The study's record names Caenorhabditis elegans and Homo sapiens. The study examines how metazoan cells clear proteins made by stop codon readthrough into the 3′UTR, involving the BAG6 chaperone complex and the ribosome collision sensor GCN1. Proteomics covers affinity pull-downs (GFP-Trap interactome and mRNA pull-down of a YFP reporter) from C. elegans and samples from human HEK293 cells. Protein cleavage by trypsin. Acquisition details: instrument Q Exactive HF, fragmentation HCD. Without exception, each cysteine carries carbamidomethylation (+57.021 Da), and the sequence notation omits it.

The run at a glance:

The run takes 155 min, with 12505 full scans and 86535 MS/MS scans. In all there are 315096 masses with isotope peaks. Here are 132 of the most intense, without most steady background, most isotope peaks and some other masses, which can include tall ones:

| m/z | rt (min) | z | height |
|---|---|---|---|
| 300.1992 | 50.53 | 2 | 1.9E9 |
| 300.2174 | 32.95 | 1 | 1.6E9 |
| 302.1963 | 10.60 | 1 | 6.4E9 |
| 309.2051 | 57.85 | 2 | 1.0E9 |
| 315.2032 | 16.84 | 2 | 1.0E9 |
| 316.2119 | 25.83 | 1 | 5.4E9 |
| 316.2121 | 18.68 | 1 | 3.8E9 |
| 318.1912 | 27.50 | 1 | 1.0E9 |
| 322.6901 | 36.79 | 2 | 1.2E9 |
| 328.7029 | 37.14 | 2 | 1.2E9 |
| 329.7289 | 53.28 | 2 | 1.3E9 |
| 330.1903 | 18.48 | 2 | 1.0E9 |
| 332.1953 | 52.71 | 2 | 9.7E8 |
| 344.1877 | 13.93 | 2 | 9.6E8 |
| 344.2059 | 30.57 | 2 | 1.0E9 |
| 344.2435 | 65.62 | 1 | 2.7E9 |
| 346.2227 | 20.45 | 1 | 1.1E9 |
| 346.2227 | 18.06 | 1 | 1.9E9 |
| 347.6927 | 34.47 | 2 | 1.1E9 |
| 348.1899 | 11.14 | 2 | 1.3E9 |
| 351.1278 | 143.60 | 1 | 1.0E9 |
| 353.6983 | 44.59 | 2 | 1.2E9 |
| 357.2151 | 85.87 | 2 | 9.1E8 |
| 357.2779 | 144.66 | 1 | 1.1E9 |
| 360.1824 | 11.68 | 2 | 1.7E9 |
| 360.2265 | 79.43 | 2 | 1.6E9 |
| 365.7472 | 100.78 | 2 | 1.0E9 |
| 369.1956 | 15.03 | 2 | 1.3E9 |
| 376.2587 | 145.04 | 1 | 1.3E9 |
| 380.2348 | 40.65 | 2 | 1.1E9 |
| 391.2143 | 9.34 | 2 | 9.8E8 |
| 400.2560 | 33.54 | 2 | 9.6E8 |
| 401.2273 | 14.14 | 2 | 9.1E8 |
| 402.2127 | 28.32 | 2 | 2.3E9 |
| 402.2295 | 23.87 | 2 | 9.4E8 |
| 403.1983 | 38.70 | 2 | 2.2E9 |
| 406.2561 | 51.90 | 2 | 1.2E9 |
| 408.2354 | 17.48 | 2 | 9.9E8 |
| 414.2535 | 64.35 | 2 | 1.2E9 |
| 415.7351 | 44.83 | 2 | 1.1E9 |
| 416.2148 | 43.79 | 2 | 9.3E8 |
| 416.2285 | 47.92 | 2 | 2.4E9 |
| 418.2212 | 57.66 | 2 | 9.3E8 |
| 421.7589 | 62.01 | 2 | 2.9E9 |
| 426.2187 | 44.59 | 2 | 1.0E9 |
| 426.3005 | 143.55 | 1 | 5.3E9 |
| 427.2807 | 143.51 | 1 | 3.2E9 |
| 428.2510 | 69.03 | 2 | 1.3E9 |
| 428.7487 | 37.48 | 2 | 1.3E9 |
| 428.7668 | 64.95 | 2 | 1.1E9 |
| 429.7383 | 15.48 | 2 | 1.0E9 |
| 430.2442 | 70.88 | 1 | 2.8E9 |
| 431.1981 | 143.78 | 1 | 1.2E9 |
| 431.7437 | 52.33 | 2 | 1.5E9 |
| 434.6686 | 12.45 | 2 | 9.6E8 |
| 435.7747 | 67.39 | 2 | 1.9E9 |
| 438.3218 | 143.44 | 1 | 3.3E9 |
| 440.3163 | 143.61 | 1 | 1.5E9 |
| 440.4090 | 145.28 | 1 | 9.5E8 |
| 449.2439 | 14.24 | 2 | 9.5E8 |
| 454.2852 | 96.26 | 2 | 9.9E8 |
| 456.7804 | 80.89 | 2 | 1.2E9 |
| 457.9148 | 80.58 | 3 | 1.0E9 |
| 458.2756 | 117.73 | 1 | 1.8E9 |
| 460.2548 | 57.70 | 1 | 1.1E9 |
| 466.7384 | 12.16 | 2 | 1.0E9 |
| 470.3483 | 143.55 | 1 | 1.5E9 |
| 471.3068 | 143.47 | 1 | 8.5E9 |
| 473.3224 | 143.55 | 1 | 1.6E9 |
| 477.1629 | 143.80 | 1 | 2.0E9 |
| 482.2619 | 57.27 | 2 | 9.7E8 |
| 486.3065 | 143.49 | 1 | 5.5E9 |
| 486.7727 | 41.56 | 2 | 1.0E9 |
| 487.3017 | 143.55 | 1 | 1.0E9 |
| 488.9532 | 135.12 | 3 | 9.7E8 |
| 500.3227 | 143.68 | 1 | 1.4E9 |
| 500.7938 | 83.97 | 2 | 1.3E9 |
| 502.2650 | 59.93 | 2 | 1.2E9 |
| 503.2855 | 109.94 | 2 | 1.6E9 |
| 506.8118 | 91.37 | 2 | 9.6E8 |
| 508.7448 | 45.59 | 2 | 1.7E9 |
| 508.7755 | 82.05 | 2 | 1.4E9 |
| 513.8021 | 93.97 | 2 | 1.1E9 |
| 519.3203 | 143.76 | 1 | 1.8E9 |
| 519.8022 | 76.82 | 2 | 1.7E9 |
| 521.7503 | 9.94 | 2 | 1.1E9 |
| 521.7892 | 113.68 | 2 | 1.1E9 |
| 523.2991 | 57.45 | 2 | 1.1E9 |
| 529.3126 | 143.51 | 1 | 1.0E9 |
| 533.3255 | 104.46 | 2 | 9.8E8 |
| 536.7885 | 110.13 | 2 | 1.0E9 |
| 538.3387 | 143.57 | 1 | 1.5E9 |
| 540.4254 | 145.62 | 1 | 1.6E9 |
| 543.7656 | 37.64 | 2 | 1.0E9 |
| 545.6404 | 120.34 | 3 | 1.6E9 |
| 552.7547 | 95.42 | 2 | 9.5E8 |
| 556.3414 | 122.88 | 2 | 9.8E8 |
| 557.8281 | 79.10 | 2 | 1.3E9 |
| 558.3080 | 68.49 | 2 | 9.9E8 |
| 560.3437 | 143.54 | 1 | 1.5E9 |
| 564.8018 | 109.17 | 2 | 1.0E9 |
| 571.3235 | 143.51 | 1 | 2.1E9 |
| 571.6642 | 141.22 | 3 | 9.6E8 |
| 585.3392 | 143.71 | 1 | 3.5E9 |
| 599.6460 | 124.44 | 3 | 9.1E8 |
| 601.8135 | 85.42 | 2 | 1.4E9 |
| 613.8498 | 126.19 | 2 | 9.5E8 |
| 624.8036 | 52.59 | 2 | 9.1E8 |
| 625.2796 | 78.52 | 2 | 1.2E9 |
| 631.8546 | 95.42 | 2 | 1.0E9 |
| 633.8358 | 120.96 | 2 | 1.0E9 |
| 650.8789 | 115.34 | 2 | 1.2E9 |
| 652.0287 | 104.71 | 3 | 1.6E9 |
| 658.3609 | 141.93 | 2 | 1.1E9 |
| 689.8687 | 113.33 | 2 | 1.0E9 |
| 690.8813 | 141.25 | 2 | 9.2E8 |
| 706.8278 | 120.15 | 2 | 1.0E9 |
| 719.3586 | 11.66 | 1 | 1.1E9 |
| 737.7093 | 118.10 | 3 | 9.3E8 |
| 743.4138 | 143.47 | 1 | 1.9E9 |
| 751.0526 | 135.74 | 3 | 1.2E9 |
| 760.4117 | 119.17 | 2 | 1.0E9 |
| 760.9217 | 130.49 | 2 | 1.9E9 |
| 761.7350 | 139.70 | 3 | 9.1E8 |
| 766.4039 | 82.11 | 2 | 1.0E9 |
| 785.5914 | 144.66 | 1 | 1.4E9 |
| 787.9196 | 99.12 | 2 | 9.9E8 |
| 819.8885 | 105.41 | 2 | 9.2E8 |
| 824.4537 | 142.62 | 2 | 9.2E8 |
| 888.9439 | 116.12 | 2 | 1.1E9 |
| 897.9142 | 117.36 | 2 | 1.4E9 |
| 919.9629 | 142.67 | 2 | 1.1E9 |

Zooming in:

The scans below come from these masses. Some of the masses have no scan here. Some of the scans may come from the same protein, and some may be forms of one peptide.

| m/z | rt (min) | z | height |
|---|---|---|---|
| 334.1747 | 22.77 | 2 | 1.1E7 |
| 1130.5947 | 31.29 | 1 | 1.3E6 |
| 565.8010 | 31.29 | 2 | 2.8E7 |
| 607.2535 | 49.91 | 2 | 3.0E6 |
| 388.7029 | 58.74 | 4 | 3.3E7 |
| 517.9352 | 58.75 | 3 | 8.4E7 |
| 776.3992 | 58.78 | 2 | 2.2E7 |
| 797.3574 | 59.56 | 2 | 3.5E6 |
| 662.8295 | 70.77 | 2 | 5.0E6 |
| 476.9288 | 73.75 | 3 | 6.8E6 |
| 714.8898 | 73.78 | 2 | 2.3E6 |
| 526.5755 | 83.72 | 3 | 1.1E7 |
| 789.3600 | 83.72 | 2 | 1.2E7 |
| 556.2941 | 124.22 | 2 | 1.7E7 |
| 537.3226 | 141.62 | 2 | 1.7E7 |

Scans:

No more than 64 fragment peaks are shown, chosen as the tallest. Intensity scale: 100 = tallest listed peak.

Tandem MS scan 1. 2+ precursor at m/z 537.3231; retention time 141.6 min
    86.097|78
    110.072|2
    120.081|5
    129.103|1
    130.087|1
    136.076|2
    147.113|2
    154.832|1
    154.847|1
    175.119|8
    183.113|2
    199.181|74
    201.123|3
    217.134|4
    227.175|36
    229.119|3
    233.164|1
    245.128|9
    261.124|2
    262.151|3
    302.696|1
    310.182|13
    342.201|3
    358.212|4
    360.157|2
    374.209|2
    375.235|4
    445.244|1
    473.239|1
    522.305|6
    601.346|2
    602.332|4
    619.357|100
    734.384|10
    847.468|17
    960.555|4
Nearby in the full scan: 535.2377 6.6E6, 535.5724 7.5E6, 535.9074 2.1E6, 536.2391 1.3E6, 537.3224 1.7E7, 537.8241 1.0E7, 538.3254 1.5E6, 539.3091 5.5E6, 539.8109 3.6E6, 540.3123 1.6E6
Leading candidate: LLLDPFISR
Probability: 99%
Source protein: COP9 signalosome complex subunit 1 (csn-1, Q9GS00)
Ion assignments:
- 175.119: y1
- 262.151: y2
- 375.235: y3
- 522.305: y4
- 619.357: y5
- 310.182: y5²⁺
- 734.384: y6
- 847.468: y7
- 960.555: y8
- 227.175: b2
- 245.128: y2-NH3
- 358.212: y3-NH3
- 601.346: y5-H2O
- 602.332: y5-NH3
- 199.181: a2
- 183.113: internal IS-H2O
- 201.123: internal IS
- 229.119: internal LD
- 342.201: internal LLD
- 360.157: internal DPF
- 445.244: internal PFIS
- 473.239: internal LDPF
- 86.097: L/I immonium
- 120.081: F immonium

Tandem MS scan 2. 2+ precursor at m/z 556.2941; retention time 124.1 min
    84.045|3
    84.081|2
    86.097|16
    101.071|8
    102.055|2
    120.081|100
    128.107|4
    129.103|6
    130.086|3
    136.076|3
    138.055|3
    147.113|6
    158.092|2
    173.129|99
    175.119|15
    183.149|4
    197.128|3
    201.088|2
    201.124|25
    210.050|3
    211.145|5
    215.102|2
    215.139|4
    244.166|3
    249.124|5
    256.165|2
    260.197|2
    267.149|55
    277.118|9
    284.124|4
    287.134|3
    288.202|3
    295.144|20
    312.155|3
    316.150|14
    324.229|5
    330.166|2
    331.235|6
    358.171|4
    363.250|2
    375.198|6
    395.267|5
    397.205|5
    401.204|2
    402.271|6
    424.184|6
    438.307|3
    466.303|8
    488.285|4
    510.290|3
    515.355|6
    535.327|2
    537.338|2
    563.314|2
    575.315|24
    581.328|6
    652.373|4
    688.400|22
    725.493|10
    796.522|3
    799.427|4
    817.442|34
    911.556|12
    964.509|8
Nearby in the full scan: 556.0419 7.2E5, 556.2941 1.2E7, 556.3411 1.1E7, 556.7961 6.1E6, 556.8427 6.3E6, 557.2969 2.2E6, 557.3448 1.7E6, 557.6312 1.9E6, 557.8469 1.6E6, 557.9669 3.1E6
Leading candidate: FFEISLAER
Probability: 99%
Source protein: Intermediate filament protein ifc-2 (ifc-2, Q21067)
Ion assignments:
- 175.119: y1
- 375.198: y3
- 488.285: y4
- 575.315: y5
- 688.400: y6
- 817.442: y7
- 964.509: y8
- 295.144: b2
- 424.184: b3
- 158.092: y1-NH3
- 287.134: y2-NH3
- 358.171: y3-NH3
- 799.427: y7-H2O
- 267.149: a2
- 201.088: internal AE
- 249.124: internal FE-CO
- 277.118: internal FE
- 312.155: internal EIS-H2O
- 330.166: internal EIS
- 401.204: internal SLAE
- 84.045: E-H2O immonium
- 86.097: L/I immonium
- 102.055: E immonium
- 120.081: F immonium
Probably co-isolated: TVDAPILAAIK/2 at m/z 556.34, with y1 147.113, b2 201.124, y2 260.197, b3 316.150, y3 331.235, y4 402.271, y5 515.355, y7 725.493, y9 911.556

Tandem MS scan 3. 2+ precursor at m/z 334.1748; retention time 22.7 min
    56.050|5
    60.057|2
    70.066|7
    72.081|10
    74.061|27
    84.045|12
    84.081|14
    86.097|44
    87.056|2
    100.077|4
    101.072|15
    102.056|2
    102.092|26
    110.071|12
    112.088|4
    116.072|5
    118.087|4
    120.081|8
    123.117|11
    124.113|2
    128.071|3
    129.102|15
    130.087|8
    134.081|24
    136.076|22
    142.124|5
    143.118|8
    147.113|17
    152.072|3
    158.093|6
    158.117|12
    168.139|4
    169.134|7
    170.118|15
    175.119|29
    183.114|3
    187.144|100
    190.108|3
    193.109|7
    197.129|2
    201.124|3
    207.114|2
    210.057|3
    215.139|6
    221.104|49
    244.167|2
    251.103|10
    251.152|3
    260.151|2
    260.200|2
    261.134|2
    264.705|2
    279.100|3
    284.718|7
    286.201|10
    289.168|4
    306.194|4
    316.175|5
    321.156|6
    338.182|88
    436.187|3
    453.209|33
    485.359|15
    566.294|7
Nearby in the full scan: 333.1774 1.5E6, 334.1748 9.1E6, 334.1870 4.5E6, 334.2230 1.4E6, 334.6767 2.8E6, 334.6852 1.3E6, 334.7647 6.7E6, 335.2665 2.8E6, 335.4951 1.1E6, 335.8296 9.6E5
Leading candidate: unidentified

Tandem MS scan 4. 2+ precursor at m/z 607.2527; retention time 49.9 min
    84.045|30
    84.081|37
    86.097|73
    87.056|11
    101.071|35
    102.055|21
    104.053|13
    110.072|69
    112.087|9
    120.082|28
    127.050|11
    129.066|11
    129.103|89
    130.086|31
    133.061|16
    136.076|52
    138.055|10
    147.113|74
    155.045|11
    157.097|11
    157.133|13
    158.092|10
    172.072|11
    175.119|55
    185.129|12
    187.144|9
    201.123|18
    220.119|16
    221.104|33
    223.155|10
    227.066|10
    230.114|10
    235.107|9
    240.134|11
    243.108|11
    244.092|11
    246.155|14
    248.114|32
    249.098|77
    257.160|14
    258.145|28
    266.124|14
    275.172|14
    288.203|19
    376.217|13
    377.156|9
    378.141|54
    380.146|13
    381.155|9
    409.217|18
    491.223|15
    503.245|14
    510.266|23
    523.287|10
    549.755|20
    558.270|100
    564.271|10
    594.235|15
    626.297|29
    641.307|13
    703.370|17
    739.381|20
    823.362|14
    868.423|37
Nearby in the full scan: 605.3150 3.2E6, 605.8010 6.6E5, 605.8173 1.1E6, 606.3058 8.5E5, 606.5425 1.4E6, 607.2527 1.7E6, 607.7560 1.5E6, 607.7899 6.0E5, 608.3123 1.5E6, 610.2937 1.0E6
Leading candidate: no reliable match

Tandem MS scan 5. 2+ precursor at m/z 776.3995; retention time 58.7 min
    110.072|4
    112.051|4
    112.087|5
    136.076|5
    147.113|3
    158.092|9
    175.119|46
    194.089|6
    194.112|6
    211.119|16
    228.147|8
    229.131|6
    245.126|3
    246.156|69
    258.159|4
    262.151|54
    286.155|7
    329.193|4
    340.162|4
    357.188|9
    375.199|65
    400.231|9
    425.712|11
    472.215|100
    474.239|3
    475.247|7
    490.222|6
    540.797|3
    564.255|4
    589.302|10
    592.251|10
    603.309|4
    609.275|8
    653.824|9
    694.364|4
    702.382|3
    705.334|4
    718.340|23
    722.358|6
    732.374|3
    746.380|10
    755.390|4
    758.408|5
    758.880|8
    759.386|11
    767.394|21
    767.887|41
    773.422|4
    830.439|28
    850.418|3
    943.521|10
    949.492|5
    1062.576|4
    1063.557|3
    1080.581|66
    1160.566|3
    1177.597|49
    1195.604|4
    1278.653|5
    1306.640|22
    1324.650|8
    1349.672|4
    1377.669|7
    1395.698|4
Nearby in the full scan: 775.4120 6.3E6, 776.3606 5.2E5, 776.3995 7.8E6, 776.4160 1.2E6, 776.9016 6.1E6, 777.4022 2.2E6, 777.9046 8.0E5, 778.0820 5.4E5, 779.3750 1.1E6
Leading candidate: AREDHIGAVLDEAR
Probability: 99%
Source protein: V-type proton ATPase subunit E (vha-8, Q95X44)
Ion assignments:
- 175.119: y1
- 246.156: y2
- 375.199: y3
- 490.222: y4
- 603.309: y5
- 702.382: y6
- 773.422: y7
- 830.439: y8
- 943.521: y9
- 1080.581: y10
- 540.797: y10²⁺
- 1195.604: y11
- 1324.650: y12
- 228.147: b2
- 357.188: b3
- 472.215: b4
- 609.275: b5
- 722.358: b6
- 850.418: b8
- 425.712: b8²⁺
- 949.492: b9
- 475.247: b9²⁺
- 1062.576: b10
- 1177.597: b11
- 589.302: b11²⁺
- 1306.640: b12
- 653.824: b12²⁺
- 1377.669: b13
- 158.092: y1-NH3
- 229.131: y2-NH3
- 1063.557: y10-NH3
- 211.119: b2-NH3
- 340.162: b3-NH3
- 592.251: b5-NH3
- 705.334: b6-NH3
- 1160.566: b11-NH3
- 329.193: a3
- 694.364: a6
- 1278.653: a12
- 767.394: prec-H2O²⁺
- 767.887: prec-NH3²⁺
- 110.072: H immonium
- 112.087: R-NH3 immonium

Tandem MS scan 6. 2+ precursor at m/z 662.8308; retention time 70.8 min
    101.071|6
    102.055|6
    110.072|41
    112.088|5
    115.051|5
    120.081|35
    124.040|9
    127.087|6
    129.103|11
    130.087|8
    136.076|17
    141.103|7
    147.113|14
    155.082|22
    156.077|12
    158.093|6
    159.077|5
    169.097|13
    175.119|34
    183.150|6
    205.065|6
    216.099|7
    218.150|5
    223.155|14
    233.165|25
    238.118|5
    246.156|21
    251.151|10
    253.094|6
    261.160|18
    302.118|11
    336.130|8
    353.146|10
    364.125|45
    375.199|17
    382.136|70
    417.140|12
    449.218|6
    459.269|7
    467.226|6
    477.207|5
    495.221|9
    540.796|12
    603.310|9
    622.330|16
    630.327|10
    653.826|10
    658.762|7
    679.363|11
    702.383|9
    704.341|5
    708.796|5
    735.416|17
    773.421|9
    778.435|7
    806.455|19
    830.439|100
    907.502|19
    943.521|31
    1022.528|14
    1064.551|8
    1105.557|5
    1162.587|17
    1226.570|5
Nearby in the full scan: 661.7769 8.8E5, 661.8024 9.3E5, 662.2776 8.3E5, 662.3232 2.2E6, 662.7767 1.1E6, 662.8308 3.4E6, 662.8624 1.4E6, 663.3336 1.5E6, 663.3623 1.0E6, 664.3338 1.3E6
Relative to scan 5, this peptide measures about 227.14 Da lighter. Recurring here: scan 5's y2, y3, y5, y6, y7, y8, y9 and y10²⁺. Moved by the same mass: scan 5's b5 to 382.136 (b3 here), b6 to 495.221 (b4 here).
Leading candidate: EDHIGAVLDEAR
Probability: 99%
Source protein: V-type proton ATPase subunit E (vha-8, Q95X44)
Ion assignments:
- 175.119: y1
- 246.156: y2
- 375.199: y3
- 603.310: y5
- 702.383: y6
- 773.421: y7
- 830.439: y8
- 943.521: y9
- 540.796: y10²⁺
- 382.136: b3
- 495.221: b4
- 158.093: y1-NH3
- 364.125: b3-H2O
- 477.207: b4-H2O
- 704.341: b7-H2O
- 102.055: a1
- 467.226: a4
- 653.826: prec-H2O²⁺
- 223.155: internal HI-CO
- 251.151: internal HI
- 253.094: internal DH
- 110.072: H immonium
- 112.088: R-NH3 immonium

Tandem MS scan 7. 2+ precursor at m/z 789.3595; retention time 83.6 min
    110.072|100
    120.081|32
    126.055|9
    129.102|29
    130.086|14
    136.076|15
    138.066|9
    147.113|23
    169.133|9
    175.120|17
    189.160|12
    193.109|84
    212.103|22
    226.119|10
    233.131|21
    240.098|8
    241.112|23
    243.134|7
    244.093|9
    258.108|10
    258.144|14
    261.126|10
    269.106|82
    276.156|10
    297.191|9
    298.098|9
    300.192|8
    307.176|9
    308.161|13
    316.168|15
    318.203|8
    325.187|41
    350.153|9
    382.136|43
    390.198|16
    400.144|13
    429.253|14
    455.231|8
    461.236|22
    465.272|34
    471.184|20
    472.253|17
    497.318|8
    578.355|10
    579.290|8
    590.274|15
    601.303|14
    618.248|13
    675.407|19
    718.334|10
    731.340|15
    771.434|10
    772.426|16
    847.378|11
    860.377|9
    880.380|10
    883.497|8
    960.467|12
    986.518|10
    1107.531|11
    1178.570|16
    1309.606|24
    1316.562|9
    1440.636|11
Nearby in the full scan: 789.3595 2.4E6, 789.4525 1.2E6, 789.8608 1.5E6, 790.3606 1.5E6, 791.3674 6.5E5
Leading candidate: HMMAFIEQEANEK
Probability: 99%
Source protein: V-type proton ATPase subunit E (vha-8, Q95X44) (or a close relative)
Ion assignments:
- 147.113: y1
- 276.156: y2
- 390.198: y3
- 461.236: y4
- 590.274: y5
- 718.334: y6
- 847.378: y7
- 960.467: y8
- 1107.531: y9
- 1178.570: y10
- 1309.606: y11
- 1440.636: y12
- 269.106: b2
- 400.144: b3
- 471.184: b4
- 618.248: b5
- 731.340: b6
- 860.377: b7
- 129.102: y1-H2O
- 130.086: y1-NH3
- 258.144: y2-H2O
- 382.136: b3-H2O
- 241.112: a2
- 240.098: internal EQ-H2O
- 243.134: internal IE
- 244.093: internal NE
- 258.108: internal EQ
- 350.153: internal MAF
- 110.072: H immonium
- 120.081: F immonium

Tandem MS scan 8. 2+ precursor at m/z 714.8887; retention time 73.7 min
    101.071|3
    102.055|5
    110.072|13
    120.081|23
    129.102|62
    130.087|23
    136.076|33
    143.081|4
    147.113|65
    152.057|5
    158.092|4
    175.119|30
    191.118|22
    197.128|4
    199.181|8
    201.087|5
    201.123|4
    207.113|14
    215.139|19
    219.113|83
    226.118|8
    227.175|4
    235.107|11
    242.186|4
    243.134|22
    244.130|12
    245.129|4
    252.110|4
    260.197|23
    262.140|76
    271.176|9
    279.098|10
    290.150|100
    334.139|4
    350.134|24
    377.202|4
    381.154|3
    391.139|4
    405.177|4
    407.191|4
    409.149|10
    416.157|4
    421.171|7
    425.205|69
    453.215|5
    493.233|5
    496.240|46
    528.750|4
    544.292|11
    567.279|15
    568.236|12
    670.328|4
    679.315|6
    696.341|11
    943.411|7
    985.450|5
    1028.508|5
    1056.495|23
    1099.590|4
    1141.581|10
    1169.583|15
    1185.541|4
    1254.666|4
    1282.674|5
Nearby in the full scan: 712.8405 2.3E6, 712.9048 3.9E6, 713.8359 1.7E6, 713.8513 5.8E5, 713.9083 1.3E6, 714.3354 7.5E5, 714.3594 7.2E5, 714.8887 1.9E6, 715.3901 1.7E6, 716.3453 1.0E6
Leading candidate: ILDERDENAILK
Probability: 98%
Source protein: COP9 signalosome complex subunit 1 (csn-1, Q9GS00)
Ion assignments:
- 147.113: y1
- 260.197: y2
- 544.292: y9²⁺
- 227.175: b2
- 985.450: b8
- 493.233: b8²⁺
- 1056.495: b9
- 528.750: b9²⁺
- 1169.583: b10
- 1282.674: b11
- 129.102: y1-H2O
- 130.087: y1-NH3
- 242.186: y2-H2O
- 199.181: a2
- 1028.508: a9
- 1141.581: a10
- 1254.666: a11
- 102.055: E immonium

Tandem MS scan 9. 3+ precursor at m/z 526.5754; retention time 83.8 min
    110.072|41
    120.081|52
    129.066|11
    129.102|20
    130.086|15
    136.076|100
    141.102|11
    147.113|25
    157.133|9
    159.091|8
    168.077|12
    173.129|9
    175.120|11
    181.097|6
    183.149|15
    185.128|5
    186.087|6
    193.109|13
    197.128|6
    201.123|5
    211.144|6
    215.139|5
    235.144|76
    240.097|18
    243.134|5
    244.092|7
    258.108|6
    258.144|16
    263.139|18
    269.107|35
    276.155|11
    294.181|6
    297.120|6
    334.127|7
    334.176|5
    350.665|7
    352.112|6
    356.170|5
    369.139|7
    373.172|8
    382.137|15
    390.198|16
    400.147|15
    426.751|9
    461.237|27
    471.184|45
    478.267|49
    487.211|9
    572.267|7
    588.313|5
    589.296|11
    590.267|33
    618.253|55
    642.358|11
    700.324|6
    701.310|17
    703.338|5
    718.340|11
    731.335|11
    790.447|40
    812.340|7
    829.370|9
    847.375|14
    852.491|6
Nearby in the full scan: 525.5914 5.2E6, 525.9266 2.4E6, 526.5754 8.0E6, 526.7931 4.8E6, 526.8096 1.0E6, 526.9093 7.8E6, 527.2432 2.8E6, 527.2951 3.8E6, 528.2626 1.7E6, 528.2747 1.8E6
The same neutral mass as scan 7, at another charge and at about the same time. Shared peaks include that scan's b5, b6, y1, y2, y3, y4, y6 and y7.
Leading candidate: HMMAFIEQEANEK
Probability: 99%
Source protein: V-type proton ATPase subunit E (vha-8, Q95X44) (or a close relative)
Ion assignments:
- 147.113: y1
- 276.155: y2
- 390.198: y3
- 461.237: y4
- 718.340: y6
- 847.375: y7
- 269.107: b2
- 400.147: b3
- 471.184: b4
- 618.253: b5
- 731.335: b6
- 129.102: y1-H2O
- 130.086: y1-NH3
- 258.144: y2-H2O
- 373.172: y3-NH3
- 572.267: y5-H2O
- 700.324: y6-H2O
- 701.310: y6-NH3
- 350.665: y6-H2O²⁺
- 829.370: y7-H2O
- 382.137: b3-H2O
- 703.338: a6
- 186.087: internal AN
- 215.139: internal IE-CO
- 240.097: internal EQ-H2O
- 243.134: internal IE
- 244.092: internal NE
- 258.108: internal EQ
- 334.127: internal MMA
- 110.072: H immonium
- 120.081: F immonium

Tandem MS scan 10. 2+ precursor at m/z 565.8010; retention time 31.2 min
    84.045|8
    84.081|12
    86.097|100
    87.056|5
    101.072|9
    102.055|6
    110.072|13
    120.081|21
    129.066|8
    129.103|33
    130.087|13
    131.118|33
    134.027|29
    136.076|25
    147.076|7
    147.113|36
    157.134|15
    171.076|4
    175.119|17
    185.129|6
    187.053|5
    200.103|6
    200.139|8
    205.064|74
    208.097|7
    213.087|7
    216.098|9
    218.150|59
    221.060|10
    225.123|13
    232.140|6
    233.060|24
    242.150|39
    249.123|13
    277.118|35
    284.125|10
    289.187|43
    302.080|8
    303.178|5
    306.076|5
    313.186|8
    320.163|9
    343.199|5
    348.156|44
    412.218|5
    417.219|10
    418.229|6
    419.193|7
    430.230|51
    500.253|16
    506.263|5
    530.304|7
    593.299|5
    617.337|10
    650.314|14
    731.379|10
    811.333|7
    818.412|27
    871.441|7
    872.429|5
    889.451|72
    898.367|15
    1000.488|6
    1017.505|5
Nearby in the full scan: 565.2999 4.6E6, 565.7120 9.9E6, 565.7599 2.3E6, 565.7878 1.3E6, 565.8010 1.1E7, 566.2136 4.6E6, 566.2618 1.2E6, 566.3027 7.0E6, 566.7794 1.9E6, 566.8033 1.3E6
Leading candidate: IQASNSLNAGR
Probability: 99%
Source protein: V-type proton ATPase subunit E (vha-8, Q95X44)
Ion assignments:
- 175.119: y1
- 232.140: y2
- 303.178: y3
- 417.219: y4
- 530.304: y5
- 617.337: y6
- 731.379: y7
- 818.412: y8
- 889.451: y9
- 1017.505: y10
- 242.150: b2
- 313.186: b3
- 871.441: y9-H2O
- 872.429: y9-NH3
- 1000.488: y10-NH3
- 500.253: y10-H2O²⁺
- 225.123: b2-NH3
- 84.045: Q-NH3 immonium
- 86.097: L/I immonium
- 87.056: N immonium
- 101.072: Q immonium

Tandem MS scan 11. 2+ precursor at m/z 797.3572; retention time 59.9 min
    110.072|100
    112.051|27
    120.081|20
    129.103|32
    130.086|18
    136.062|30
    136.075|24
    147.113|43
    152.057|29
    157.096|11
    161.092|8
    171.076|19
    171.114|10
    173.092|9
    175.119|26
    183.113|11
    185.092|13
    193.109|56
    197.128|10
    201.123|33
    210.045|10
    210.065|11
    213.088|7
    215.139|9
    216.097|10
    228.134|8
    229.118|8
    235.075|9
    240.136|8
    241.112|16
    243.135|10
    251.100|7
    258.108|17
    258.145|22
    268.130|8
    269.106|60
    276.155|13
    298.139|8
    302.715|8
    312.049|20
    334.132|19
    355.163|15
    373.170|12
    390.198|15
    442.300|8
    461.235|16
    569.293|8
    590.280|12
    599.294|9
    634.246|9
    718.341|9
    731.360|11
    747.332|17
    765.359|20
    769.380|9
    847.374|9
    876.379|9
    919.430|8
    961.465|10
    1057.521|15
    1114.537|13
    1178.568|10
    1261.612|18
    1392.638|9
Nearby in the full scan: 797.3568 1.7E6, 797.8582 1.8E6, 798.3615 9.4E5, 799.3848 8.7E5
Against scan 7, the neutral mass is about 16.00 Da heavier. Recurring here: scan 7's y1, y2, y3, y4, y5, y6, y7 and y10. Moved by the same mass: scan 7's b5 to 634.246, b6 to 747.332, b7 to 876.379.
Leading candidate: HMM[Oxidation]AFIEQEANEK
Probability: 99%
Source protein: V-type proton ATPase subunit E (vha-8, Q95X44) (or a close relative)
Ion assignments:
- 147.113: y1
- 276.155: y2
- 390.198: y3
- 461.235: y4
- 590.280: y5
- 718.341: y6
- 847.374: y7
- 1178.568: y10
- 269.106: b2
- 634.246: b5
- 747.332: b6
- 876.379: b7
- 129.103: y1-H2O
- 130.086: y1-NH3
- 258.145: y2-H2O
- 373.170: y3-NH3
- 1261.612: y11-CH4SO
- 1392.638: y12-CH4SO
- 251.100: b2-H2O
- 241.112: a2
- 765.359: prec-CH4SO²⁺
- 110.072: H immonium
- 120.081: F immonium

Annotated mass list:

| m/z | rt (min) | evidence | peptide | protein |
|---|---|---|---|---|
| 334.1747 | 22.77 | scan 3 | unlabelled | - |
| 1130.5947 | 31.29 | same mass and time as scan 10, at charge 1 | IQASNSLNAGR | vha-8 |
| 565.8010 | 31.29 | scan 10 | IQASNSLNAGR | vha-8 |
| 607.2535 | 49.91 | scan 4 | unlabelled | - |
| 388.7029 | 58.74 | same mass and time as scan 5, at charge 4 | AREDHIGAVLDEAR | vha-8 |
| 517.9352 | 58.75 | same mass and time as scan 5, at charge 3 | AREDHIGAVLDEAR | vha-8 |
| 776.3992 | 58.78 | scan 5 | AREDHIGAVLDEAR | vha-8 |
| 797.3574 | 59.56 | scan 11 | HMM[Oxidation]AFIEQEANEK | vha-8 (or a close relative) |
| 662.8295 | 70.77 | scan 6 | EDHIGAVLDEAR | vha-8 |
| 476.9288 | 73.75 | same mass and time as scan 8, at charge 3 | ILDERDENAILK | csn-1 |
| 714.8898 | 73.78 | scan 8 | ILDERDENAILK | csn-1 |
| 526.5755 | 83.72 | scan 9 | HMMAFIEQEANEK | vha-8 (or a close relative) |
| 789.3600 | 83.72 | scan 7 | HMMAFIEQEANEK | vha-8 (or a close relative) |
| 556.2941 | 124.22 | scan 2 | FFEISLAER | ifc-2 |
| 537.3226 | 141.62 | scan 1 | LLLDPFISR | csn-1 |

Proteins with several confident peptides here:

- Scans 1 and 8: 2 peptides of COP9 signalosome complex subunit 1 (csn-1, Q9GS00). These scans cover residues 421-429 and 495-506 of its 601 residues.
- Scans 5, 6, 7, 9, 10 and 11: 4 peptides of V-type proton ATPase subunit E (vha-8, Q95X44). These scans cover residues 14-26, 70-80 and 86-99 of its 226 residues. 1 of the peptides could also come from a close relative.